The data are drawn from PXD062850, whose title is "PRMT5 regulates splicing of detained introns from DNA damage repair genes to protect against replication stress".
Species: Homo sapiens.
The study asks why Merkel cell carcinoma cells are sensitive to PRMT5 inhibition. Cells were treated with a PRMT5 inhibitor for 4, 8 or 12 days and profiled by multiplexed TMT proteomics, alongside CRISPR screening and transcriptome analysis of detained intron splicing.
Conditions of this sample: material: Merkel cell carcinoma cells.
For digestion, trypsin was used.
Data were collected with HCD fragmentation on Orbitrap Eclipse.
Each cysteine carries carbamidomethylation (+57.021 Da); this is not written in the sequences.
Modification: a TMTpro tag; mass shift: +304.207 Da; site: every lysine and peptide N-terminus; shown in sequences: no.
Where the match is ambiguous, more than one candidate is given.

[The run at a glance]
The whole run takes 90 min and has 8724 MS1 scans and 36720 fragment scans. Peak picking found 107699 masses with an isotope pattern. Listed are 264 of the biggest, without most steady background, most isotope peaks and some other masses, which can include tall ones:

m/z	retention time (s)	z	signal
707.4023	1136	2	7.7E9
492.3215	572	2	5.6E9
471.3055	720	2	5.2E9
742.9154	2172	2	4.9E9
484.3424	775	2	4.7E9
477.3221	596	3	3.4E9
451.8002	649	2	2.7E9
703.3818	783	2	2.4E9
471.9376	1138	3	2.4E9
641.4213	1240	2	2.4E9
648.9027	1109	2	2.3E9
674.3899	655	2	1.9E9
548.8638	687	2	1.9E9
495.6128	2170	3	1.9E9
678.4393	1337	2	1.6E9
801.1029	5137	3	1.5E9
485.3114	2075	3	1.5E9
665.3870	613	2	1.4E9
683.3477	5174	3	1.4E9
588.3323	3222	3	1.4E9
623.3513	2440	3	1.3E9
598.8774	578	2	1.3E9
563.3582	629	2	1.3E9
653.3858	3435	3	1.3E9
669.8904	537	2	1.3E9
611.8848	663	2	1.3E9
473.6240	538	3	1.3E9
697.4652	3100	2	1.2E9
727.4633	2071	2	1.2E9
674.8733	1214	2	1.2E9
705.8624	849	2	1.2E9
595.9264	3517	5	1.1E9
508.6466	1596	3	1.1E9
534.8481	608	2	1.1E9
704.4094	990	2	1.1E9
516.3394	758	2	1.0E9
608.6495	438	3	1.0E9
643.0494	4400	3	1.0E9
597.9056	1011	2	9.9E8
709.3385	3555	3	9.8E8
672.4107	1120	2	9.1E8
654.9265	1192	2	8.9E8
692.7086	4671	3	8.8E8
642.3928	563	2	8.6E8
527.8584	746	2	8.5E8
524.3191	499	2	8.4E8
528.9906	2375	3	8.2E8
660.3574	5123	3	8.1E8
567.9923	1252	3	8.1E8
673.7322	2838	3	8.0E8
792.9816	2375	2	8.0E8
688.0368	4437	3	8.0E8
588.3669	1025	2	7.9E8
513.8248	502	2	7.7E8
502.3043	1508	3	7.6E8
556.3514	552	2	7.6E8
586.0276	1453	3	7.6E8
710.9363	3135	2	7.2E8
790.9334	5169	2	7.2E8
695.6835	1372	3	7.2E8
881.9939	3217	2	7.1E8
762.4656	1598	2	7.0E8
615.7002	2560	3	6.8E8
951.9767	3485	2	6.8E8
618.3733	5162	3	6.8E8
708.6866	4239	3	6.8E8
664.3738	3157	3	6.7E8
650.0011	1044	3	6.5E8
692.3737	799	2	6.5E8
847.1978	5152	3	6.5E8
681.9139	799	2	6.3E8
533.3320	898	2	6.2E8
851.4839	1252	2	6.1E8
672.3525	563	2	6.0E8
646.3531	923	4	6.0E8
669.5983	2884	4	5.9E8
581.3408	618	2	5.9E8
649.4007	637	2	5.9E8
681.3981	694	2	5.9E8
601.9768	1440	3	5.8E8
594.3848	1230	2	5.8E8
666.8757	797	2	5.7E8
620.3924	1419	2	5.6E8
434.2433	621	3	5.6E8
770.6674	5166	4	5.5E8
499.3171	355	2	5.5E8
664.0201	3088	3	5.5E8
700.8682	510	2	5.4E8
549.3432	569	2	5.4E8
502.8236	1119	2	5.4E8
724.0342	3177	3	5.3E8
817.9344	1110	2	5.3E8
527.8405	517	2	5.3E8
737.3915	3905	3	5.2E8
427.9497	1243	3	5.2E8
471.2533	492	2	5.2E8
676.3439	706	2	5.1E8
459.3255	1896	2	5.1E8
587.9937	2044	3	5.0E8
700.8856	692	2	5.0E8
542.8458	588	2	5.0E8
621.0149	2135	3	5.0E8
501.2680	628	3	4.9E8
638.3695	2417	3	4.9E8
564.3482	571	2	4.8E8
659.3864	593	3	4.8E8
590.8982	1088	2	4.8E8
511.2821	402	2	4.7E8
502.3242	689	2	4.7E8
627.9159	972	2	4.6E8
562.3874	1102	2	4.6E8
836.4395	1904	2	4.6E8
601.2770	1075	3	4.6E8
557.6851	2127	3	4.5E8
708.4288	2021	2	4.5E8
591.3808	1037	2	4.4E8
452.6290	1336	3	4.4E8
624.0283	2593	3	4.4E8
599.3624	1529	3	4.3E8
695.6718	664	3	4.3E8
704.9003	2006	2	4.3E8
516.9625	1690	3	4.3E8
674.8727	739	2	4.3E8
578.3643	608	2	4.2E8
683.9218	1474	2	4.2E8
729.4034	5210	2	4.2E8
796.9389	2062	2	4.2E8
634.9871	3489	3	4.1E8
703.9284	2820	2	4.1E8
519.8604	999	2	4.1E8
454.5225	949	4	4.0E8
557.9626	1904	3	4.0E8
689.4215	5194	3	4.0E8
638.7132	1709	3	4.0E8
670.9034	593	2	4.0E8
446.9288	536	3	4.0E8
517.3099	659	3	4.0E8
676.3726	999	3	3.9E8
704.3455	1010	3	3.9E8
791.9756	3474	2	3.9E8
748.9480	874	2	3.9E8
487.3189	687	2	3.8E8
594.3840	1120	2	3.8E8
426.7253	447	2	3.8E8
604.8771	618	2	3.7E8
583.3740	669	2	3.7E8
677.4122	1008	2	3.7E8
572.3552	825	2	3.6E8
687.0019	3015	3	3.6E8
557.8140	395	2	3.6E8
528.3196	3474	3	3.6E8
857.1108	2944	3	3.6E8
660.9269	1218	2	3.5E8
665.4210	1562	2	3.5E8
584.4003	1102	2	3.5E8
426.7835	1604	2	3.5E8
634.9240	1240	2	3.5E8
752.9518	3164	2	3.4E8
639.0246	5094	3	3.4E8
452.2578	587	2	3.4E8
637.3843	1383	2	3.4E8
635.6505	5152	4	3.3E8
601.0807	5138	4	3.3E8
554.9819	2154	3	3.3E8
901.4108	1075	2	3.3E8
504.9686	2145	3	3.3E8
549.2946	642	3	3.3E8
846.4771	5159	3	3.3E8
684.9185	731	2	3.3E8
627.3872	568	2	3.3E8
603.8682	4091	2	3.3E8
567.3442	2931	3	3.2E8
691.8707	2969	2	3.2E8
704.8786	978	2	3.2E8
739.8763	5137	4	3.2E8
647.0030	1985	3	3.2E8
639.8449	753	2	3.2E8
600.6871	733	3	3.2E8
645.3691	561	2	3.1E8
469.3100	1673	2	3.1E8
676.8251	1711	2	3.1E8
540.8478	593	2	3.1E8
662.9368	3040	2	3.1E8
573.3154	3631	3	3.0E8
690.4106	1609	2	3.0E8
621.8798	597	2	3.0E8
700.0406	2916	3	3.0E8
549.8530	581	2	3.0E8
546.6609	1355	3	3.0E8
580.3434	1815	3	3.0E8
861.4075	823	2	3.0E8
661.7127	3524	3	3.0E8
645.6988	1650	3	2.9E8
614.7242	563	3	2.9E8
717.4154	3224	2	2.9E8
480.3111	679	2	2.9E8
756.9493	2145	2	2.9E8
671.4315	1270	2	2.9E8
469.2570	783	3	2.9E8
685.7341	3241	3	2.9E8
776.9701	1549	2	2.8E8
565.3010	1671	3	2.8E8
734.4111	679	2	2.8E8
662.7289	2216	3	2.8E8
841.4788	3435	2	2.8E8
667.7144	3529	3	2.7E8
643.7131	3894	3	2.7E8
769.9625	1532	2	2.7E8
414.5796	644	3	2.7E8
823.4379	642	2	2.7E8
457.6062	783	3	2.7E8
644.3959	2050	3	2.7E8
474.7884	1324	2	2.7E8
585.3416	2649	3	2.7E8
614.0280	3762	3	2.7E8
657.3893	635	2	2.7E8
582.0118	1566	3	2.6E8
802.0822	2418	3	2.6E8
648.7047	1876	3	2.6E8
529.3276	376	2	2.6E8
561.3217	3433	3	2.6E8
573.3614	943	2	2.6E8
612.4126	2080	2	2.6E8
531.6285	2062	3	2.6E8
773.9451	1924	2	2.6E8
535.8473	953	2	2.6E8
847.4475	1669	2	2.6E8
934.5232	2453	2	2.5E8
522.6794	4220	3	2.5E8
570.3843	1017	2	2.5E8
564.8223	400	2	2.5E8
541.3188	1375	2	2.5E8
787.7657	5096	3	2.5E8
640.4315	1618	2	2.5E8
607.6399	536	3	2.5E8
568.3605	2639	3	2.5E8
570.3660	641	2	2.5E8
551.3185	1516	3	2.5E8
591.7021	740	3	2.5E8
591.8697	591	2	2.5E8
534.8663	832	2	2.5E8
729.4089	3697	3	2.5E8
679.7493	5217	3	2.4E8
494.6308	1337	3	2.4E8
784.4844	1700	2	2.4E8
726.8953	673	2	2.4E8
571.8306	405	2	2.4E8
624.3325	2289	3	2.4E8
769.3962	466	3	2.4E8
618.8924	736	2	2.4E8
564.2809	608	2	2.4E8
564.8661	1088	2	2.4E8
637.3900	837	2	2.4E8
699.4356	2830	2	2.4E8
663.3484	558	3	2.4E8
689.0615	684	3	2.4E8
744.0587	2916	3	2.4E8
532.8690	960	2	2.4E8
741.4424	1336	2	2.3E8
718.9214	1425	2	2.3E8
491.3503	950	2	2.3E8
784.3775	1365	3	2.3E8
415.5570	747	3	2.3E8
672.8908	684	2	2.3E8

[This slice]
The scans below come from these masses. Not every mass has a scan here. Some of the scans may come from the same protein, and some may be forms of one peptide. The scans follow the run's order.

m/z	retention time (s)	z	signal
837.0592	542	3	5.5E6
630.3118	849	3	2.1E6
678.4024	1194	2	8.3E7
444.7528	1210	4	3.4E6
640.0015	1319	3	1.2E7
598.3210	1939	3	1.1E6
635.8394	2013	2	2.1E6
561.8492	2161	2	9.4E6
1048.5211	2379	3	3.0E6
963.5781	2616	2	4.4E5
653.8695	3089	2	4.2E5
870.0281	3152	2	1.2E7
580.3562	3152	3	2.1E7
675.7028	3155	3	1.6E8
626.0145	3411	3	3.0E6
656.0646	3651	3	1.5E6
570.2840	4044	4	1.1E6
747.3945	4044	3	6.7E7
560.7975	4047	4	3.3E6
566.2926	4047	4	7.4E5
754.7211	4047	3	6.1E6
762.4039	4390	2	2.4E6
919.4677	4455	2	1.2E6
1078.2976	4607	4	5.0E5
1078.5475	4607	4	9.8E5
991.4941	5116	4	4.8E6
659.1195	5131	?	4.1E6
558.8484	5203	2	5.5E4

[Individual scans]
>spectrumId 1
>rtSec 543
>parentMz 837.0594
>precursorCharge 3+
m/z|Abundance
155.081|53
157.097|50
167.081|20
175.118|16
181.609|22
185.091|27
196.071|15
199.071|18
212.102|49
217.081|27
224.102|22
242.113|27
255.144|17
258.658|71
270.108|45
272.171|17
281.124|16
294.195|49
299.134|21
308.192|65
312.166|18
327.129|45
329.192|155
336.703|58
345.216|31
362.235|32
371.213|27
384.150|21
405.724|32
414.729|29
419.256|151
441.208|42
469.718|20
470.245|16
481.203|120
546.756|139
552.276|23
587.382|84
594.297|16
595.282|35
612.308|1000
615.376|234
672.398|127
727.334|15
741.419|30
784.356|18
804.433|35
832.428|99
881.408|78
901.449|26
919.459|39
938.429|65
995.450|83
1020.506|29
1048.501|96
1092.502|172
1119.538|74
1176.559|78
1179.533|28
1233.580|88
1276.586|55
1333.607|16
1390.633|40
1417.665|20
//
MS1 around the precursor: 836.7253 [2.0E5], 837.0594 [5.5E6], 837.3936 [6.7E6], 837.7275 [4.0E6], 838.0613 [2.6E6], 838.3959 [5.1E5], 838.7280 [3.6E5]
Proposed peptide: GGPVGCSEAGGPSPGGPGDPGEGPR
Confidence: near certain, 99%
Labelled peaks: 155.081 int. GP; 157.097 int. VG; 167.081 int. PS-H2O; 175.118 y1; 185.091 int. PS; 199.071 int. SE-H2O; 212.102 int. GGP; 217.081 int. SE; 224.102 int. GPS-H2O; 242.113 int. GPS; 255.144 y2-NH3; 270.108 int. PGD; 272.171 y2; 299.134 int. GGPS; 312.166 y3-NH3; 327.129 int. GPGD; 329.192 y3; 362.235 b1; 419.256 b2; 441.208 y9 2+; 469.718 y10 2+; 481.203 int. PGGPGD; 546.756 y12 2+; 587.382 a4; 594.297 y6-H2O; 595.282 y6-NH3; 612.308 y6; 615.376 b4; 672.398 b5; 727.334 y7; 784.356 y8; 804.433 a6; 832.428 b6; 881.408 y9; 901.449 b7-H2O; 919.459 b7; 938.429 y10; 995.450 y11; 1020.506 a8; 1048.501 b8; 1092.502 y12; 1119.538 b9; 1176.559 b10; 1179.533 y13; 1233.580 b11; 1276.586 y14; 1333.607 y15; 1390.633 y16; 1417.665 b13

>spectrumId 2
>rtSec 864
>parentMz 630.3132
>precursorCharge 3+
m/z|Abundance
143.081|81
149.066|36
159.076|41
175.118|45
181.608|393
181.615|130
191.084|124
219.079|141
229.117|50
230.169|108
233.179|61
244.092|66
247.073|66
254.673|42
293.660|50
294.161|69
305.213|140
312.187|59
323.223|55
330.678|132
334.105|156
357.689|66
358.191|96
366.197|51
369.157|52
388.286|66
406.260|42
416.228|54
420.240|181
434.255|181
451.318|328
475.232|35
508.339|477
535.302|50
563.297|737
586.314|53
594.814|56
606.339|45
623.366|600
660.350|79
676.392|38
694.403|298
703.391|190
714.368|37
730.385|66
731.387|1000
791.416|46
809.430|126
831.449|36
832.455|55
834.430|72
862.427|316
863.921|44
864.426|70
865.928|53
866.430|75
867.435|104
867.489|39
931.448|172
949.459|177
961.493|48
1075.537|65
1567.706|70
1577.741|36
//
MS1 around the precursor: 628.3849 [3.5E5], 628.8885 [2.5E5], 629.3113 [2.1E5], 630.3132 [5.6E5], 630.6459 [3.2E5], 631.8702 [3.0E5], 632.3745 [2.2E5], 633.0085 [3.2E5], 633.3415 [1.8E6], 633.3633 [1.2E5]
Proposed peptide: EEPAMSMDAN[Deamidated]GK
Confidence: near certain, 99%
Labelled peaks: 191.084 int. MS-CO; 219.079 int. MS; 244.092 int. AN[Deamidated]G; 247.073 int. MD; 254.673 y2 2+; 305.213 tag ion; 312.187 y3 2+; 334.105 int. SMD; 406.260 a1; 434.255 b1; 451.318 y1; 508.339 y2; 535.302 a2; 563.297 b2; 606.339 y3-NH3; 623.366 y3; 660.350 b3; 676.392 y4-H2O; 694.403 y4; 703.391 a4; 731.387 b4; 791.416 y5-H2O; 809.430 y5; 834.430 a5; 862.427 b5; 931.448 b6-H2O; 949.459 b6

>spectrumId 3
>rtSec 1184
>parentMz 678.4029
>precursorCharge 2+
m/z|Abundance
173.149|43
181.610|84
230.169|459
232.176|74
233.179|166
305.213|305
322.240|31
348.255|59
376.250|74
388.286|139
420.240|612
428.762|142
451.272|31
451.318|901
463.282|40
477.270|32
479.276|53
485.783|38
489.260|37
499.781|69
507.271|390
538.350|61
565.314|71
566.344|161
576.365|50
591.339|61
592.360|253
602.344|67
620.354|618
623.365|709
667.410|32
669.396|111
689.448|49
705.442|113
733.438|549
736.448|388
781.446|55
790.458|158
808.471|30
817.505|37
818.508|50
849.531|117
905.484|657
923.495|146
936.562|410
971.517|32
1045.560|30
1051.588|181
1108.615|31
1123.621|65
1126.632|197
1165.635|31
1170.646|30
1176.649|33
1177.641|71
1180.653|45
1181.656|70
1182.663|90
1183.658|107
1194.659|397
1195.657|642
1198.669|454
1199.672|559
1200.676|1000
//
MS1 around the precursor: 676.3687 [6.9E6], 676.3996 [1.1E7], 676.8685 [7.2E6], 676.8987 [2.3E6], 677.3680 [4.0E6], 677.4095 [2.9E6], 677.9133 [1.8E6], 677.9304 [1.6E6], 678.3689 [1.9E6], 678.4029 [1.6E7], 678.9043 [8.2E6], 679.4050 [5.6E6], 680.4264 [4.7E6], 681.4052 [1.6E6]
Proposed peptide: DSLLGDK
Confidence: very likely, 90%
Not ruled out: DSLIGDK (long shot, 5%)
These differ only by I and L, which have the same mass.
Labelled peaks (first sequence): 305.213 tag ion; 420.240 b1; 451.318 y1; 479.276 a2; 489.260 b2-H2O; 507.271 b2; 566.344 y2; 592.360 a3; 602.344 b3-H2O; 620.354 b3; 623.365 y3; 669.396 precursor-H2O 2+; 705.442 a4; 733.438 b4; 736.448 y4; 790.458 b5; 849.531 y5; 905.484 b6; 936.562 y6

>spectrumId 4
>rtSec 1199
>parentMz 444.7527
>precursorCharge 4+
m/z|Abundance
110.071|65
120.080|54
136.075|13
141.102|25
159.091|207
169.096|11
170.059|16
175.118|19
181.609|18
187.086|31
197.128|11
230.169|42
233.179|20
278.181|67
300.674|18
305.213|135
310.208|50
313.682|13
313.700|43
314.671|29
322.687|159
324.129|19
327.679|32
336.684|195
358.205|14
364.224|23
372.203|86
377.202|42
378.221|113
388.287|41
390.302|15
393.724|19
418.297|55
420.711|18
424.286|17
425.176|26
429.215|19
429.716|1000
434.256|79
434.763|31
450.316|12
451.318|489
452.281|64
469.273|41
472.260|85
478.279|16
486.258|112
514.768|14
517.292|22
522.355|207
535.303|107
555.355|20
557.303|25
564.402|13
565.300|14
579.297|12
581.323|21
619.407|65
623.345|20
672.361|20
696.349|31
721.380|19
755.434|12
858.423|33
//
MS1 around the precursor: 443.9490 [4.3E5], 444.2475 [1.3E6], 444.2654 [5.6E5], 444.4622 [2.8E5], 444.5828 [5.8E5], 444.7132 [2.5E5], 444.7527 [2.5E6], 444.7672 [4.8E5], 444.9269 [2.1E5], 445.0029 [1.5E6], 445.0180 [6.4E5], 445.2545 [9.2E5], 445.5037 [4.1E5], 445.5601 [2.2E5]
Proposed peptide: ETHADLWPAK
Confidence: near certain, 99%
Labelled peaks: 110.071 Imm-H; 141.102 int. PA-CO; 159.091 Imm-W; 169.096 int. PA; 305.213 tag ion; 310.208 y3 2+; 324.129 int. HAD; 327.679 b3-H2O 2+; 336.684 b3 2+; 372.203 b4 2+; 420.711 b5-H2O 2+; 425.176 int. THAD; 429.716 b5 2+; 434.256 b1; 451.318 y1; 486.258 b6 2+; 517.292 b2-H2O; 522.355 y2; 535.303 b2; 579.297 b7 2+; 619.407 y3; 672.361 b3; 858.423 b5

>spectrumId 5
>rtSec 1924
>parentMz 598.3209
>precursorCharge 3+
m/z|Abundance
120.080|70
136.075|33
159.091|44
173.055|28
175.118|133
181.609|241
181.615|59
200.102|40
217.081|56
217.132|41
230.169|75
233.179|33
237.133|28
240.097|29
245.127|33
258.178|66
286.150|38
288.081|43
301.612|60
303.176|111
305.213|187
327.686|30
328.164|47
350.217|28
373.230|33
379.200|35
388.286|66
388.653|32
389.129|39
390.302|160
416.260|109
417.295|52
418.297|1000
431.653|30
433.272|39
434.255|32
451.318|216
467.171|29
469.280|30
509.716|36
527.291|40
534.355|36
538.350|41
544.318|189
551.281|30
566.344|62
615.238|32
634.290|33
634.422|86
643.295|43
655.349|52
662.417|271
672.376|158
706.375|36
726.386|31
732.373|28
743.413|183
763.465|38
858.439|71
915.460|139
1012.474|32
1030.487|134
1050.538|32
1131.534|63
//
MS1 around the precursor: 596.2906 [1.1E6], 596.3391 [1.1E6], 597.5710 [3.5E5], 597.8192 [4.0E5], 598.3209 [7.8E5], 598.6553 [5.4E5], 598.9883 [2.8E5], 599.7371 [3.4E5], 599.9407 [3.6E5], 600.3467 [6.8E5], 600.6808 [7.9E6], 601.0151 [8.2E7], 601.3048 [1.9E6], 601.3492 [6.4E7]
Proposed peptide: LPFTDGDAQQLQR
Confidence: near certain, 99%
Labelled peaks: 120.080 Imm-F; 173.055 int. DG; 175.118 y1; 200.102 int. AQ; 217.081 int. TD; 217.132 int. PF-CO; 245.127 int. PF; 286.150 y2-NH3; 288.081 int. DGD; 303.176 y2; 305.213 tag ion; 389.129 int. TDGD; 390.302 a1; 416.260 y3; 418.297 b1; 527.291 y4-NH3; 544.318 y4; 634.422 a3; 655.349 y5-NH3; 662.417 b3; 672.376 y5; 726.386 y6-NH3; 743.413 y6; 763.465 b4; 858.439 y7; 915.460 y8; 1012.474 y9-H2O; 1030.487 y9; 1050.538 b7; 1131.534 y10

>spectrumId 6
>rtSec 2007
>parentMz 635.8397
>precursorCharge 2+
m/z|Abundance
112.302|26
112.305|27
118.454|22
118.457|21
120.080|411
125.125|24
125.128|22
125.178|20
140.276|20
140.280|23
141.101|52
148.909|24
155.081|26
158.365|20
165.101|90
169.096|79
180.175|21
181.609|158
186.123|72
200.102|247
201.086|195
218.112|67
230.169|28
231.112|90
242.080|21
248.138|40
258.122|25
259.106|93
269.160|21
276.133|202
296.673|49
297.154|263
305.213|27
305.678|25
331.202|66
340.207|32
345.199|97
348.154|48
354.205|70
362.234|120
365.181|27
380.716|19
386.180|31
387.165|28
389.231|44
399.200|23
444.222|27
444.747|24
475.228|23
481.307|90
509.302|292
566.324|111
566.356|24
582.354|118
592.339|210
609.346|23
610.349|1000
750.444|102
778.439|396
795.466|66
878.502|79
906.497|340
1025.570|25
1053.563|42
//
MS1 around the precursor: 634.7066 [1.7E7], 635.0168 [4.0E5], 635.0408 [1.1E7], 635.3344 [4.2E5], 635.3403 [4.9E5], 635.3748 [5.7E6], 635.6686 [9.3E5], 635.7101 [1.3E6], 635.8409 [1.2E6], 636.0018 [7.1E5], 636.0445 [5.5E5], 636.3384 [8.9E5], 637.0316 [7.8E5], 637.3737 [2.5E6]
Proposed peptide: GFTPAQFQA
Confidence: near certain, 99%
Labelled peaks: 120.080 Imm-F; 141.101 int. PA-CO; 169.096 int. PA; 200.102 y2-H2O; 201.086 y2-NH3; 218.112 y2; 248.138 int. QF-CO; 276.133 int. QF; 297.154 int. PAQ; 305.213 tag ion; 348.154 y3-NH3; 362.234 b1; 365.181 y3; 444.222 int. PAQF; 475.228 y4-H2O; 481.307 a2; 509.302 b2; 582.354 a3; 592.339 b3-H2O; 610.349 b3; 750.444 a5; 778.439 b5; 878.502 a6; 906.497 b6; 1025.570 a7; 1053.563 b7

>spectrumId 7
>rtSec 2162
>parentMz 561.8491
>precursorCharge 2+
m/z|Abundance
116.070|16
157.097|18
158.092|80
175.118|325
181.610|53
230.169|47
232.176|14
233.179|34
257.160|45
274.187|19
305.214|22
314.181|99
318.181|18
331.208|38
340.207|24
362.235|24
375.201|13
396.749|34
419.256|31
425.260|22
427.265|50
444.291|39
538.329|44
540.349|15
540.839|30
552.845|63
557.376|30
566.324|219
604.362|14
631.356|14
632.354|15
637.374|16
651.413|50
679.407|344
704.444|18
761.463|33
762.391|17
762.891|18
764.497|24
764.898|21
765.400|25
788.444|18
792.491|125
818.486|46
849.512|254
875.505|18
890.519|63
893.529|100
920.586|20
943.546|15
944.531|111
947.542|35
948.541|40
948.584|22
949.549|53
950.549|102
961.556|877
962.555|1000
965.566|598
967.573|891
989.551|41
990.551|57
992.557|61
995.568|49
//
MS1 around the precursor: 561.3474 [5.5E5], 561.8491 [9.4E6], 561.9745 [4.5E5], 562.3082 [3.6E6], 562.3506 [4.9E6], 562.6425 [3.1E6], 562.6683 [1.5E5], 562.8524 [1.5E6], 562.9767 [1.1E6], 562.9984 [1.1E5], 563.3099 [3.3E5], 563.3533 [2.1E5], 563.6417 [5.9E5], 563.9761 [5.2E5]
Proposed peptide: GGFLLGVR
Confidence: near certain, 99%
Labelled peaks: 158.092 y1-NH3; 175.118 y1; 257.160 y2-NH3; 274.187 y2; 305.214 tag ion; 314.181 y3-NH3; 318.181 int. GFL; 331.208 y3; 362.235 b1; 419.256 b2; 427.265 y4-NH3; 444.291 y4; 538.329 a3; 540.349 y5-NH3; 552.845 precursor-H2O 2+; 557.376 y5; 566.324 b3; 651.413 a4; 679.407 b4; 704.444 y6; 761.463 y7; 764.497 a5; 792.491 b5; 849.512 b6; 920.586 a7; 948.584 b7

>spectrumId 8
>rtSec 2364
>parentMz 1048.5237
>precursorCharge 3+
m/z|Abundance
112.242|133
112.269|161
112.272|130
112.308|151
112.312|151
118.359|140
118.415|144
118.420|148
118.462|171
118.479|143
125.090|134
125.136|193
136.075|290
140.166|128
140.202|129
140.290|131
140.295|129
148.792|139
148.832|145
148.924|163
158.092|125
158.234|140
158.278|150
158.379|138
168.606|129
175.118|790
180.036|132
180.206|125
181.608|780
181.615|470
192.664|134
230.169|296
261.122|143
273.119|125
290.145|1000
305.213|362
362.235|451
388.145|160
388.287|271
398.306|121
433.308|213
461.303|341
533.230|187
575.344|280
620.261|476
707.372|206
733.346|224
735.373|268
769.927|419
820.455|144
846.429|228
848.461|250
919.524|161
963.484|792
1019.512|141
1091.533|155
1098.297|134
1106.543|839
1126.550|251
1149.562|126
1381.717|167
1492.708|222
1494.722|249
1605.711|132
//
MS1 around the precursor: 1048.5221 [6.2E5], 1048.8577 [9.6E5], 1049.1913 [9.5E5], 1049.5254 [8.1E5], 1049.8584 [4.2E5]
Proposed peptide: GVNCIDYYSGGDKPYLISGADDR
Confidence: near certain, 99%
Labelled peaks: 136.075 Imm-Y; 158.092 y1-NH3; 175.118 y1; 261.122 int. PY; 273.119 y2-NH3; 290.145 y2; 305.213 tag ion; 362.235 b1; 388.145 y3-NH3; 433.308 a2; 461.303 b2; 533.230 y5; 575.344 b3; 620.261 y6; 733.346 y7; 735.373 b4; 769.927 y11 2+; 846.429 y8; 848.461 b5; 963.484 b6; 1019.512 b13 2+; 1106.543 y10; 1126.550 b7; 1149.562 b15 2+; 1605.711 b12

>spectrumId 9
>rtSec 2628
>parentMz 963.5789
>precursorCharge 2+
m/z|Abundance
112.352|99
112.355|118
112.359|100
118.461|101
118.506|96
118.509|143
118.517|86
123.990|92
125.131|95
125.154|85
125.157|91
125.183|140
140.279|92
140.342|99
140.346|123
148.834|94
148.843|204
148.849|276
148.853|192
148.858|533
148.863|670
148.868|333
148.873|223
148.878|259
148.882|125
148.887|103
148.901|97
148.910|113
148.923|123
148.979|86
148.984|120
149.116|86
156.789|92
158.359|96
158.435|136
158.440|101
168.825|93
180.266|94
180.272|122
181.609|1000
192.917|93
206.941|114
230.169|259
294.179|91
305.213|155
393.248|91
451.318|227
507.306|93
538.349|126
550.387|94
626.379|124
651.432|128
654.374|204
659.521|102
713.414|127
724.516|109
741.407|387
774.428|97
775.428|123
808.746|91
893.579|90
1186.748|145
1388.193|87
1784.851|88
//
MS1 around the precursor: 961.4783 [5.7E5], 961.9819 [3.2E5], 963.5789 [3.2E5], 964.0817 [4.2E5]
Proposed peptide: TTFSPPVVAATVK
Confidence: very likely, 90%
Labelled peaks: 305.213 tag ion; 451.318 y1; 507.306 b2; 550.387 y2; 626.379 a3; 651.432 y3; 654.374 b3; 713.414 a4; 741.407 b4

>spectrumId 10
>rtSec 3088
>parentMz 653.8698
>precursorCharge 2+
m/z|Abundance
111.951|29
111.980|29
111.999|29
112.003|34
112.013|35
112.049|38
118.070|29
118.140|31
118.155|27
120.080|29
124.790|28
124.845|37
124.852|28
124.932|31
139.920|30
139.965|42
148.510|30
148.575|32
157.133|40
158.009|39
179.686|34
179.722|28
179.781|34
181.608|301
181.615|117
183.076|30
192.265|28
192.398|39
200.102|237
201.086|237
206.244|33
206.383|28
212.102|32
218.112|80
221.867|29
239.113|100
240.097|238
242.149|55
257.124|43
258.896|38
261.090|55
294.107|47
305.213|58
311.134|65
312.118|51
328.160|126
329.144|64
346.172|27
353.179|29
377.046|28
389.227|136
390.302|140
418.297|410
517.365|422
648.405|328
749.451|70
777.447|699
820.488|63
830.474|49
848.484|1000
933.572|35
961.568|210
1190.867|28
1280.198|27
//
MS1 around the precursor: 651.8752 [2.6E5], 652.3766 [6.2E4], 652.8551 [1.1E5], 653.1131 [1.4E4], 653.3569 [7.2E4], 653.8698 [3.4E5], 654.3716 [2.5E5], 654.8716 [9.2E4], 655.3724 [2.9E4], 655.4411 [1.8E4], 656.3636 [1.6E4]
Proposed peptide: IVMEAIQQA
Confidence: near certain, 99%
Labelled peaks: 200.102 y2-H2O; 201.086 y2-NH3; 218.112 y2; 242.149 int. IQ; 257.124 int. QQ; 261.090 int. ME; 305.213 tag ion; 328.160 y3-H2O; 329.144 y3-NH3; 346.172 y3; 390.302 a1; 418.297 b1; 517.365 b2; 648.405 b3; 749.451 a4; 777.447 b4; 820.488 a5; 830.474 b5-H2O; 848.484 b5; 933.572 a6; 961.568 b6

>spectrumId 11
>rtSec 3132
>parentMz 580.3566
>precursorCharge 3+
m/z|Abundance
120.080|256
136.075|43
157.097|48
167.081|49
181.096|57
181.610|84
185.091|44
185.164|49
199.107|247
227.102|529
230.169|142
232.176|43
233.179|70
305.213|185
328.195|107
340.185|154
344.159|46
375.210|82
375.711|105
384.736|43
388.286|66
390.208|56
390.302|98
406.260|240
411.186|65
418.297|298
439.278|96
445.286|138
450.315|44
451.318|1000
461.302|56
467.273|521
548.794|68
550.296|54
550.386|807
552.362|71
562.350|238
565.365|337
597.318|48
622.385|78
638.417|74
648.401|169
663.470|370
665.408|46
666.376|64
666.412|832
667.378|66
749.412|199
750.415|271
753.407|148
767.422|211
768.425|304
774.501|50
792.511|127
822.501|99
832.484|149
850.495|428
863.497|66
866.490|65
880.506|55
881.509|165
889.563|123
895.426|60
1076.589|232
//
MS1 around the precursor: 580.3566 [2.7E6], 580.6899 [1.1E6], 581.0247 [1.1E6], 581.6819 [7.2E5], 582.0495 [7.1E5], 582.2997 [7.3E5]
Proposed peptide: LFTPSPEIVK
Confidence: near certain, 99%
Labelled peaks: 120.080 Imm-F; 157.097 int. PS-CO; 167.081 int. PS-H2O; 181.096 int. TP-H2O; 185.091 int. PS; 199.107 int. TP; 227.102 int. PE; 305.213 tag ion; 340.185 int. PEI; 390.302 a1; 411.186 int. PSPE; 418.297 b1; 445.286 y5 2+; 451.318 y1; 550.386 y2; 565.365 b2; 638.417 a3; 648.401 b3-H2O; 663.470 y3; 666.412 b3; 774.501 y4-H2O; 792.511 y4; 822.501 a5; 832.484 b5-H2O; 850.495 b5; 889.563 y5; 1076.589 b7

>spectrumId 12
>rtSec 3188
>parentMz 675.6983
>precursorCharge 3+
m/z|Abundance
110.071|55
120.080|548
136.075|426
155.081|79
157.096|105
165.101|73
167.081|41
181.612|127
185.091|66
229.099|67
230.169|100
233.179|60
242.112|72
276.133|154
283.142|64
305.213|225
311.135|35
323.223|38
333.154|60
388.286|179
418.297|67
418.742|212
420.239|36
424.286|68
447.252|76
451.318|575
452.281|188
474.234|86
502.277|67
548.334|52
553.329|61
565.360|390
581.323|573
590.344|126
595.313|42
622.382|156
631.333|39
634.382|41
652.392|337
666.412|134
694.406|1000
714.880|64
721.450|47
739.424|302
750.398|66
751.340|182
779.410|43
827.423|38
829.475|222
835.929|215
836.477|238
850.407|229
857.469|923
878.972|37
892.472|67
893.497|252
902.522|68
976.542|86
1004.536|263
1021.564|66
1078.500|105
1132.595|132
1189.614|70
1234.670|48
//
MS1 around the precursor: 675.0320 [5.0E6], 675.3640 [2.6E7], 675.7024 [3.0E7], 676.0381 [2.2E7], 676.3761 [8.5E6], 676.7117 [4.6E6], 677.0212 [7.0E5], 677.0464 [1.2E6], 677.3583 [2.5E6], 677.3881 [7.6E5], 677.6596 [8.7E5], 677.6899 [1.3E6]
Proposed peptide: FELYFQGPSSNK
Confidence: near certain, 99%
Labelled peaks: 120.080 Imm-F; 136.075 Imm-Y; 155.081 int. GP; 157.096 int. PS-CO; 167.081 int. PS-H2O; 185.091 int. PS; 242.112 int. GPS; 276.133 int. FQ; 305.213 tag ion; 333.154 int. FQG; 418.742 y5 2+; 424.286 a1; 447.252 y6 2+; 451.318 y1; 452.281 b1; 502.277 y7-H2O 2+; 548.334 y2-NH3; 553.329 a2; 565.360 y2; 581.323 b2; 634.382 y3-H2O; 652.392 y3; 666.412 a3; 694.406 b3; 739.424 y4; 829.475 a4; 836.477 y5; 857.469 b4; 893.497 y6; 976.542 a5; 1004.536 b5; 1021.564 y7; 1132.595 b6; 1189.614 b7

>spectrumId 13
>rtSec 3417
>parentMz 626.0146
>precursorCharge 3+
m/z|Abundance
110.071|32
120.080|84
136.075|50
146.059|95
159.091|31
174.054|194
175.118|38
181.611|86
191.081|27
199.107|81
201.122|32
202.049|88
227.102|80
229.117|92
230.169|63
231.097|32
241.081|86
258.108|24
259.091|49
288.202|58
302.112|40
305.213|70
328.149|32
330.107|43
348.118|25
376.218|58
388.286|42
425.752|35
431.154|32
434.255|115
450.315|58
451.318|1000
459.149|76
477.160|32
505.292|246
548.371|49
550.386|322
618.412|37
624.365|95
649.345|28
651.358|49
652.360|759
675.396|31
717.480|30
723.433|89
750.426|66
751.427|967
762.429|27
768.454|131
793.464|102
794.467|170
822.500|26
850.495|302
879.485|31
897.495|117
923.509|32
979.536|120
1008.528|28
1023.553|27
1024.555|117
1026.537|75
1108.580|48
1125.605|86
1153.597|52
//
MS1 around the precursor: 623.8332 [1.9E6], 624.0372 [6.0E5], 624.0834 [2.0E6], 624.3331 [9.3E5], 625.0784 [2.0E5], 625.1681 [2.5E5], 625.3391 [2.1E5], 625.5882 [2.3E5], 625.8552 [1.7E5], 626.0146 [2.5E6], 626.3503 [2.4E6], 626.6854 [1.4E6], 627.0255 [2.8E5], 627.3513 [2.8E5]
Proposed peptide: EAFVVEEW[Dioxidation]VK
Confidence: very likely, 90%
Labelled peaks: 120.080 Imm-F; 159.091 Imm-W; 201.122 int. VE-CO; 229.117 int. VE; 231.097 int. EE-CO; 241.081 int. EE-H2O; 259.091 int. EE; 305.213 tag ion; 330.107 int. EW[Dioxidation]-H2O; 348.118 int. EW[Dioxidation]; 376.218 y3-NH3 2+; 434.255 b1; 451.318 y1; 459.149 int. EEW[Dioxidation]-H2O; 477.160 int. EEW[Dioxidation]; 505.292 b2; 550.386 y2; 624.365 a3; 652.360 b3; 723.433 a4; 751.427 b4; 768.454 y3; 822.500 a5; 850.495 b5; 879.485 y4-H2O; 897.495 y4; 979.536 b6; 1008.528 y5-H2O; 1026.537 y5; 1108.580 b7; 1125.605 y6

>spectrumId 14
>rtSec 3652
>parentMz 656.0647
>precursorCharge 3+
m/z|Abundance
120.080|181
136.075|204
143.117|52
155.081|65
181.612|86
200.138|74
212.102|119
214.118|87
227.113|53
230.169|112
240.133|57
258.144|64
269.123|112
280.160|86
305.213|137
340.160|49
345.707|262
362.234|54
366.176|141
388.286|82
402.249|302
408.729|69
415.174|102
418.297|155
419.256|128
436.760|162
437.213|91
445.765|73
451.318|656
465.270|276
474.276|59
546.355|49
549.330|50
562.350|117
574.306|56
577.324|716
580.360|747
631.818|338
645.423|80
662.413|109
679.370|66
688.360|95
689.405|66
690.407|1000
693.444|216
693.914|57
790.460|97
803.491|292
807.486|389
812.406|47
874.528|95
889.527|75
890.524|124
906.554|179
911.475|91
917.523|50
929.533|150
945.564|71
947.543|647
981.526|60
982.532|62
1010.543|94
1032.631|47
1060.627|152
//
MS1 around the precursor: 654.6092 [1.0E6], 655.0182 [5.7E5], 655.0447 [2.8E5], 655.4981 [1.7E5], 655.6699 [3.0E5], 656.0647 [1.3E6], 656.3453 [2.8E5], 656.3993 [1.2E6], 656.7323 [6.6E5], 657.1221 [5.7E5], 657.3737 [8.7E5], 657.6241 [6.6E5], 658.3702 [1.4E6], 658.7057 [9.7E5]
Proposed peptide: GSQIISGIVNLEK
Confidence: near certain, 99%
Labelled peaks: 214.118 int. VN; 240.133 int. ISG-H2O; 258.144 int. ISG; 305.213 tag ion; 362.234 b1; 451.318 y1; 549.330 a3; 562.350 y2-H2O; 577.324 b3; 580.360 y2; 662.413 a4; 690.407 b4; 693.444 y3; 790.460 y4-NH3; 803.491 b5; 807.486 y4; 889.527 y5-NH3; 890.524 b6; 906.554 y5; 929.533 b7-H2O; 947.543 b7; 1032.631 a8; 1060.627 b8

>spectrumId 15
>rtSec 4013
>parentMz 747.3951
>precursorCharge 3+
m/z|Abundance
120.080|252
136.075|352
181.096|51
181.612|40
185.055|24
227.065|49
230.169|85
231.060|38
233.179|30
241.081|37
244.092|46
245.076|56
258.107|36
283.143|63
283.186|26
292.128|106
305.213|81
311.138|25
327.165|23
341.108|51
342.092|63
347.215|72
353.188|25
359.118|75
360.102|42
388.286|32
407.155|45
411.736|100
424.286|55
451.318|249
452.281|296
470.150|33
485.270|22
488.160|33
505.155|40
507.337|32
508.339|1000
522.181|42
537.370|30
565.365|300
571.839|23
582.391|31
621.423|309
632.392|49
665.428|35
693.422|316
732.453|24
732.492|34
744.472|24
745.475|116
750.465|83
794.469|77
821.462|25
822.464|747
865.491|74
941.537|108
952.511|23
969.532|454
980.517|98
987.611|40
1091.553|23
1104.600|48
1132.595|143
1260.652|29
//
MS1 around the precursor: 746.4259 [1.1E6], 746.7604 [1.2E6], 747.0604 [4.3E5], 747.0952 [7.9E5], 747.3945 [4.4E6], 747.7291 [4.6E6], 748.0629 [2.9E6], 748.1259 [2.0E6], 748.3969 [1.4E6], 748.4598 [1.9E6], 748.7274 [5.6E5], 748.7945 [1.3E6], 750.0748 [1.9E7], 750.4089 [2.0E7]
Proposed peptide: FLQEFYQDDELGK
Confidence: near certain, 99%
Labelled peaks: 120.080 Imm-F; 136.075 Imm-Y; 227.065 int. DE-H2O; 231.060 int. DD; 244.092 int. QD; 245.076 int. DE; 258.107 int. QE; 283.143 int. FY-CO; 292.128 int. YQ; 305.213 tag ion; 311.138 int. FY; 342.092 int. DDE-H2O; 359.118 int. QDD; 360.102 int. DDE; 407.155 int. YQD; 424.286 a1; 451.318 y1; 452.281 b1; 488.160 int. QDDE; 508.339 y2; 522.181 int. YQDD; 537.370 a2; 565.365 b2; 621.423 y3; 665.428 a3; 693.422 b3; 732.453 y4-H2O; 750.465 y4; 794.469 a4; 822.464 b4; 865.491 y5; 941.537 a5; 952.511 b5-NH3; 969.532 b5; 980.517 y6; 1091.553 y7-NH3; 1104.600 a6; 1132.595 b6; 1260.652 b7

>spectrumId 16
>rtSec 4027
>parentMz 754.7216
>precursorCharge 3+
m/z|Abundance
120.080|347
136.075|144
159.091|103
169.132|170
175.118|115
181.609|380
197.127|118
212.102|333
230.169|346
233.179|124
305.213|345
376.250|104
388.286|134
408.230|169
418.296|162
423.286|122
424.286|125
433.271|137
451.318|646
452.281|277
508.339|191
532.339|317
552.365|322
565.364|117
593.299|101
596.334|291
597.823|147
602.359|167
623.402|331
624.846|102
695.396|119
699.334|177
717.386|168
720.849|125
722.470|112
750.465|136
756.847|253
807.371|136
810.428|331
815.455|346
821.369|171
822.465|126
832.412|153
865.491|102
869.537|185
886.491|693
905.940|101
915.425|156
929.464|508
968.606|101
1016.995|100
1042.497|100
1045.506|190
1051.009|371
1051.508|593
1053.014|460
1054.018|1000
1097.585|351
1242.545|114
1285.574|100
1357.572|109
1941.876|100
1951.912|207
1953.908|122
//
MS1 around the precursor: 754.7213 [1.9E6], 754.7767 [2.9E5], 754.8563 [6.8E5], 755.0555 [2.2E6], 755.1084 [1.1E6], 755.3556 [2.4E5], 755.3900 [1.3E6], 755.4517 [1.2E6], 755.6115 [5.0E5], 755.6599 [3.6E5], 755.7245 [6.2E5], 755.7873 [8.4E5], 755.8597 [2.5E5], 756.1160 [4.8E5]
Relative to scan 15, this peptide measures about 21.98 Da heavier. Shared peaks include that scan's b1, b2, b4, y1, y2, y4 and y5.
Proposed peptide: FLQEFYQDDELGK plus a sodium ion in place of a proton (+21.982 Da), site not determined
Confidence: very likely, 90%
Labelled peaks: 120.080 Imm-F; 136.075 Imm-Y; 305.213 tag ion; 424.286 a1; 451.318 y1; 452.281 b1; 508.339 y2; 565.364 b2; 720.849 y9 2+; 750.465 y4; 822.465 b4; 865.491 y5; 905.940 y12 2+

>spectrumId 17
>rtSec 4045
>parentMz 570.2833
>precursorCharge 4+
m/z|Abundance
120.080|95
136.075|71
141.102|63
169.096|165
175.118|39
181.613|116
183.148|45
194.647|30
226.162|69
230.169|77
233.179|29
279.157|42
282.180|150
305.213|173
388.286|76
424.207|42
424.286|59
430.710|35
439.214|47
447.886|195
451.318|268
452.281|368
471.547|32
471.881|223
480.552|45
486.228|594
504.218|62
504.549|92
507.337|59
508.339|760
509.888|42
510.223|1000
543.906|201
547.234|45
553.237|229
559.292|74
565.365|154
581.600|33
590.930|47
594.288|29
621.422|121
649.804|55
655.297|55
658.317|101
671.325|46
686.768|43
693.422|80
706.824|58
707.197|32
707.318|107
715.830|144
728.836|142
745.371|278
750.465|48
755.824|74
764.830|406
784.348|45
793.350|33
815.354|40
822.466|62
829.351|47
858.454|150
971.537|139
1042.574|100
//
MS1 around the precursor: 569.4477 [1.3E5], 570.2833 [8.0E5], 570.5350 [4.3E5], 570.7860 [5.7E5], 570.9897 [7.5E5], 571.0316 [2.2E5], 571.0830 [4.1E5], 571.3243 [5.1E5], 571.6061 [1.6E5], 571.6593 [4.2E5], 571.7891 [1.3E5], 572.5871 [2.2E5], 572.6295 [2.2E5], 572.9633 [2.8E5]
Relative to scan 15, the neutral mass is about 37.94 Da heavier. The peaks in common include scan 15's b1, b2, b3, b4, y1, y2, y3 and y4.
Proposed peptide: FLQEFYQDDELGK with a calcium ion in place of two protons (+37.947 Da); the site is not settled
Confidence: very likely, 90%
Labelled peaks: 120.080 Imm-F; 136.075 Imm-Y; 226.162 y1 2+; 305.213 tag ion; 424.286 a1; 451.318 y1; 452.281 b1; 508.339 y2; 565.365 b2; 621.422 y3; 655.297 y8 2+; 693.422 b3; 728.836 y9 2+; 750.465 y4; 784.348 y10-H2O 2+; 793.350 y10 2+; 822.466 b4

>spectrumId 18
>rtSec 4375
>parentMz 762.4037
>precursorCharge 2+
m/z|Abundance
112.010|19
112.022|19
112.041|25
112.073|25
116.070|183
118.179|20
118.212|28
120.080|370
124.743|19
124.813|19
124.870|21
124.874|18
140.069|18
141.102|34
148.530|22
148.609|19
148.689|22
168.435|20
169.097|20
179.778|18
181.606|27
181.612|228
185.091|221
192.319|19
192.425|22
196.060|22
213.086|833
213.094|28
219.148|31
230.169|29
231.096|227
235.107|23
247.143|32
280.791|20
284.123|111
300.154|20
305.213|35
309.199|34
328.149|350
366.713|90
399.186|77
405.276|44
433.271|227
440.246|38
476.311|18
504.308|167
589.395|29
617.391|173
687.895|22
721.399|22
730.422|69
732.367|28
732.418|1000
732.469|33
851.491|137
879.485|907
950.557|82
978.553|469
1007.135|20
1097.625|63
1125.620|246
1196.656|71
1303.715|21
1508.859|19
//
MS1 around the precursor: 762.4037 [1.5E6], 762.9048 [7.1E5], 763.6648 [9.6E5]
Proposed peptide: QALDFVFAPDP
Confidence: near certain, 99%
Labelled peaks: 116.070 y1; 120.080 Imm-F; 141.102 int. AP-CO; 169.097 int. AP; 213.086 y2-H2O; 219.148 int. FV-CO; 231.096 y2; 247.143 int. FV; 284.123 int. APD; 300.154 int. ALD; 305.213 tag ion; 328.149 y3; 399.186 y4; 405.276 a1; 433.271 b1; 476.311 a2; 504.308 b2; 589.395 a3; 617.391 b3; 732.418 b4; 851.491 a5; 879.485 b5; 950.557 a6; 978.553 b6; 1097.625 a7; 1125.620 b7; 1196.656 b8

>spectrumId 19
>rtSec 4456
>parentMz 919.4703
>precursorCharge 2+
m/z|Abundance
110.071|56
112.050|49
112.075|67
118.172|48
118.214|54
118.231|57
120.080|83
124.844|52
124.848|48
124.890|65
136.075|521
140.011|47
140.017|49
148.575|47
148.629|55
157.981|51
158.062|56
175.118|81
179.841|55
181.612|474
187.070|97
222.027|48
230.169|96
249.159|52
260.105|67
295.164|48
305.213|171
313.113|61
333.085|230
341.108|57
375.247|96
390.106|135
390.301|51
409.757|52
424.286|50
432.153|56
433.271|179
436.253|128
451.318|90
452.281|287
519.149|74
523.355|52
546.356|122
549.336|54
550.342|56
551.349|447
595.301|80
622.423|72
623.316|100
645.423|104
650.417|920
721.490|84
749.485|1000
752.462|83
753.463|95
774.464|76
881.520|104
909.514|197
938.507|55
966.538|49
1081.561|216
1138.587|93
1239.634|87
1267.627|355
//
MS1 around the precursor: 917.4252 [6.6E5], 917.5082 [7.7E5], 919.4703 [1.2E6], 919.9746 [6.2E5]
Proposed peptide: FVVVCGDGEYIIY
Confidence: near certain, 99%
Labelled peaks: 120.080 Imm-F; 136.075 Imm-Y; 187.070 int. GE; 260.105 int. VC; 295.164 y2; 305.213 tag ion; 333.085 int. CGD; 390.106 int. CGDG; 424.286 a1; 432.153 int. VCGD; 452.281 b1; 523.355 a2; 551.349 b2; 622.423 a3; 650.417 b3; 721.490 a4; 749.485 b4; 881.520 a5; 909.514 b5; 966.538 b6; 1081.561 b7; 1138.587 b8; 1239.634 a9; 1267.627 b9

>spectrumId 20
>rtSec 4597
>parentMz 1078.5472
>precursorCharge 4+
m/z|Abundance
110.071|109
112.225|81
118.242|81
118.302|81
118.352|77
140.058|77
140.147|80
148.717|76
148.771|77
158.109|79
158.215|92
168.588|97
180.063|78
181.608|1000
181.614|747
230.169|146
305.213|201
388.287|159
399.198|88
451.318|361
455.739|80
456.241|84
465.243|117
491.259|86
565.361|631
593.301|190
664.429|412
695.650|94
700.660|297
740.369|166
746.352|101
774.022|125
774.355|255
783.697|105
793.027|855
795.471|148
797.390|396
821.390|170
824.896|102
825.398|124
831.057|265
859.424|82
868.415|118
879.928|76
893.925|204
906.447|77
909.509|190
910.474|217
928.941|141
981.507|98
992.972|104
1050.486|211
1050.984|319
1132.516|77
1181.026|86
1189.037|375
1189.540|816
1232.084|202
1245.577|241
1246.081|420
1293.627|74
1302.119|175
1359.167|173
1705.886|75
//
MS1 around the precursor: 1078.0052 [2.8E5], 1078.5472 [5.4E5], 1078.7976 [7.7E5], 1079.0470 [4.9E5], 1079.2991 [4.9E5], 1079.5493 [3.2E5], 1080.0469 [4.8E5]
Proposed peptide: CQFGLAQECLHHAQDYGGLLLLATASGNANMVNK via the M+1 peak
Confidence: near certain, 98%
Labelled peaks: 110.071 Imm-H; 305.213 tag ion; 451.318 y1; 465.243 b1; 565.361 y2; 593.301 b2; 664.429 y3; 700.660 b15 3+; 740.369 b3; 774.022 b17 3+; 774.355 b17 3+ isotope; 793.027 b18 3+; 795.471 y4; 797.390 b4; 824.896 b11 2+; 825.398 b11 2+ isotope; 868.415 b20 3+; 909.509 y5; 910.474 b5; 928.941 b13 2+; 981.507 b6; 992.972 b14 2+; 1050.486 b15 2+; 1050.984 b15 2+ isotope; 1189.037 b18 2+; 1189.540 b18 2+ isotope; 1245.577 b19 2+; 1246.081 b19 2+ isotope; 1302.119 b20 2+

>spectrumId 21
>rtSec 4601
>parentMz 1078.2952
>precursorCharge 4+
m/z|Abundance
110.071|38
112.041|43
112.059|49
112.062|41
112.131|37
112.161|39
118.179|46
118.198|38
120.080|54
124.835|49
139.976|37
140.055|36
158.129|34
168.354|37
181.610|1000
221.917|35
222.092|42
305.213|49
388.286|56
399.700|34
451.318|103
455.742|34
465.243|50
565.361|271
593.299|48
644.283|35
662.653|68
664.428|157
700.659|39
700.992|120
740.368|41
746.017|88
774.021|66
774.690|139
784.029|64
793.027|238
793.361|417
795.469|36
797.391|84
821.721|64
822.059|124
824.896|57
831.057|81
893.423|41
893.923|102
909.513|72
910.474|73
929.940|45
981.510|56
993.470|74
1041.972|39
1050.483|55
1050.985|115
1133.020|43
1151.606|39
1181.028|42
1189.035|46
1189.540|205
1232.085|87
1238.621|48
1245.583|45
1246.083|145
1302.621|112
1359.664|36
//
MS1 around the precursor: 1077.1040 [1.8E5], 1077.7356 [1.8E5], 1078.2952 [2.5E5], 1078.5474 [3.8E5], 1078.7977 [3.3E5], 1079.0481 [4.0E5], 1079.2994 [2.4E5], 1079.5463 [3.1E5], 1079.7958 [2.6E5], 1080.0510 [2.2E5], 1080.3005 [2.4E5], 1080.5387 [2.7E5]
Proposed peptide: CQFGLAQECLHHAQDYGGLLLLATASGNANMVNK
Confidence: near certain, 99%
Labelled peaks: 110.071 Imm-H; 120.080 Imm-F; 305.213 tag ion; 451.318 y1; 465.243 b1; 565.361 y2; 593.299 b2; 664.428 y3; 700.659 b15 3+; 740.368 b3; 774.021 b17 3+; 793.027 b18 3+; 793.361 b18 3+ isotope; 795.469 y4; 797.391 b4; 824.896 b11 2+; 893.423 b12 2+; 909.513 y5; 910.474 b5; 981.510 b6; 1041.972 b15-NH3 2+; 1050.483 b15 2+; 1050.985 b15 2+ isotope; 1151.606 y8; 1189.035 b18 2+; 1238.621 b8; 1245.583 b19 2+

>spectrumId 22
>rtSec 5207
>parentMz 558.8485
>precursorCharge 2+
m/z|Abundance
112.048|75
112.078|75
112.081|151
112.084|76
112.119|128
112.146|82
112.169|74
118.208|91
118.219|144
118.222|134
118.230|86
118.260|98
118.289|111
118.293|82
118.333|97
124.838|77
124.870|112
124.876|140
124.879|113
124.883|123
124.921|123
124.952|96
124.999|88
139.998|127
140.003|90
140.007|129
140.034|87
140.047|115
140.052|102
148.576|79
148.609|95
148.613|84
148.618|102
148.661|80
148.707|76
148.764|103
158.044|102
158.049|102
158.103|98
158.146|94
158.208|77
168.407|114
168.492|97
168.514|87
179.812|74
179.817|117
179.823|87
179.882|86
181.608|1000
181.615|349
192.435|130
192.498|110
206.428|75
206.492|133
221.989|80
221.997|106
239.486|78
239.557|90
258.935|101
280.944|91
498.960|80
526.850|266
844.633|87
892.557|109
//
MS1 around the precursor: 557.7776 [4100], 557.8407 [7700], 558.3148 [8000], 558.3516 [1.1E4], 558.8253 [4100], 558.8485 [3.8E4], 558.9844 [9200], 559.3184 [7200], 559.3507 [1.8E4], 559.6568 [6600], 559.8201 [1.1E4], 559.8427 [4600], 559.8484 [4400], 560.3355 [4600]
Proposed peptide: no peptide assigned

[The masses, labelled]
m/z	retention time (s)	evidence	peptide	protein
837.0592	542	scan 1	GGPVGCSEAGGPSPGGPGDPGEGPR	ASPHD1
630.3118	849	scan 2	EEPAMSMDAN[Deamidated]GK	COPB2
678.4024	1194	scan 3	DSLLGDK	MCM7 (or a close relative)
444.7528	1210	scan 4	ETHADLWPAK	COPB2
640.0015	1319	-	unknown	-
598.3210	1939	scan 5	LPFTDGDAQQLQR	RAP1GAP2
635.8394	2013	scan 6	GFTPAQFQA	MCM7
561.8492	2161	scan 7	GGFLLGVR	COPB2
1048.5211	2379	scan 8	GVNCIDYYSGGDKPYLISGADDR	COPB2
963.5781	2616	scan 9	TTFSPPVVAATVK	RAP1GAP2
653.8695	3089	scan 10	IVMEAIQQA	PNPT1
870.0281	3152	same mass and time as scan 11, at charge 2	LFTPSPEIVK	PNPT1
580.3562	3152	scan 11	LFTPSPEIVK	PNPT1
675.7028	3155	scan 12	FELYFQGPSSNK	MCM7
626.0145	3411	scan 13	EAFVVEEW[Dioxidation]VK	COPB2
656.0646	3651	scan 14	GSQIISGIVNLEK	MSH3
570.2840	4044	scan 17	FLQEFYQDDELGK plus a calcium ion in place of two protons (+37.947 Da), site not determined	MCM7
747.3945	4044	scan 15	FLQEFYQDDELGK	MCM7
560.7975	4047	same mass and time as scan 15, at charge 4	FLQEFYQDDELGK	MCM7
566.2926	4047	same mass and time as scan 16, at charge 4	FLQEFYQDDELGK with a sodium ion in place of a proton (+21.982 Da); the site is not settled	MCM7
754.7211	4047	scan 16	FLQEFYQDDELGK and a sodium ion in place of a proton (+21.982 Da), position not fixed by the fragments	MCM7
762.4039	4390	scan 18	QALDFVFAPDP	ASPHD1
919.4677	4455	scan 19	FVVVCGDGEYIIY	COPB2
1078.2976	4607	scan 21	CQFGLAQECLHHAQDYGGLLLLATASGNANMVNK	COPB2
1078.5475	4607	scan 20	CQFGLAQECLHHAQDYGGLLLLATASGNANMVNK via the M+1 peak	COPB2
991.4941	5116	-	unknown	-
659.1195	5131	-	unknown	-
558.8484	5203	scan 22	unknown	-

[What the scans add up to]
- Scans 1 and 18: 2 peptides of Aspartate beta-hydroxylase domain-containing protein 1 (ASPHD1, Q5U4P2). These scans cover residues 117-141 and 380-390 of its 390 residues.
- Scans 2, 4, 7, 8, 13, 19, 20 and 21: 7 peptides of Coatomer subunit beta' (COPB2, P35606). These scans cover residues 187-209, 302-313, 366-378, 435-442, 681-714 and 803-822 of its 906 residues.
- Scans 3, 6, 12, 15, 16 and 17: 4 peptides of DNA replication licensing factor MCM7 (MCM7, P33993). These scans cover residues 16-28, 134-145, 642-648 and 688-696 of its 719 residues. 1 of the peptides could also come from a close relative.
- Scans 5 and 9: 2 peptides of Rap1 GTPase-activating protein 2 (RAP1GAP2, Q684P5). These scans cover residues 339-351 and 541-553 of its 730 residues.
- Scans 10 and 11: 2 peptides of Polyribonucleotide nucleotidyltransferase 1, mitochondrial (PNPT1, Q8TCS8). These scans cover residues 276-285 and 570-578 of its 783 residues.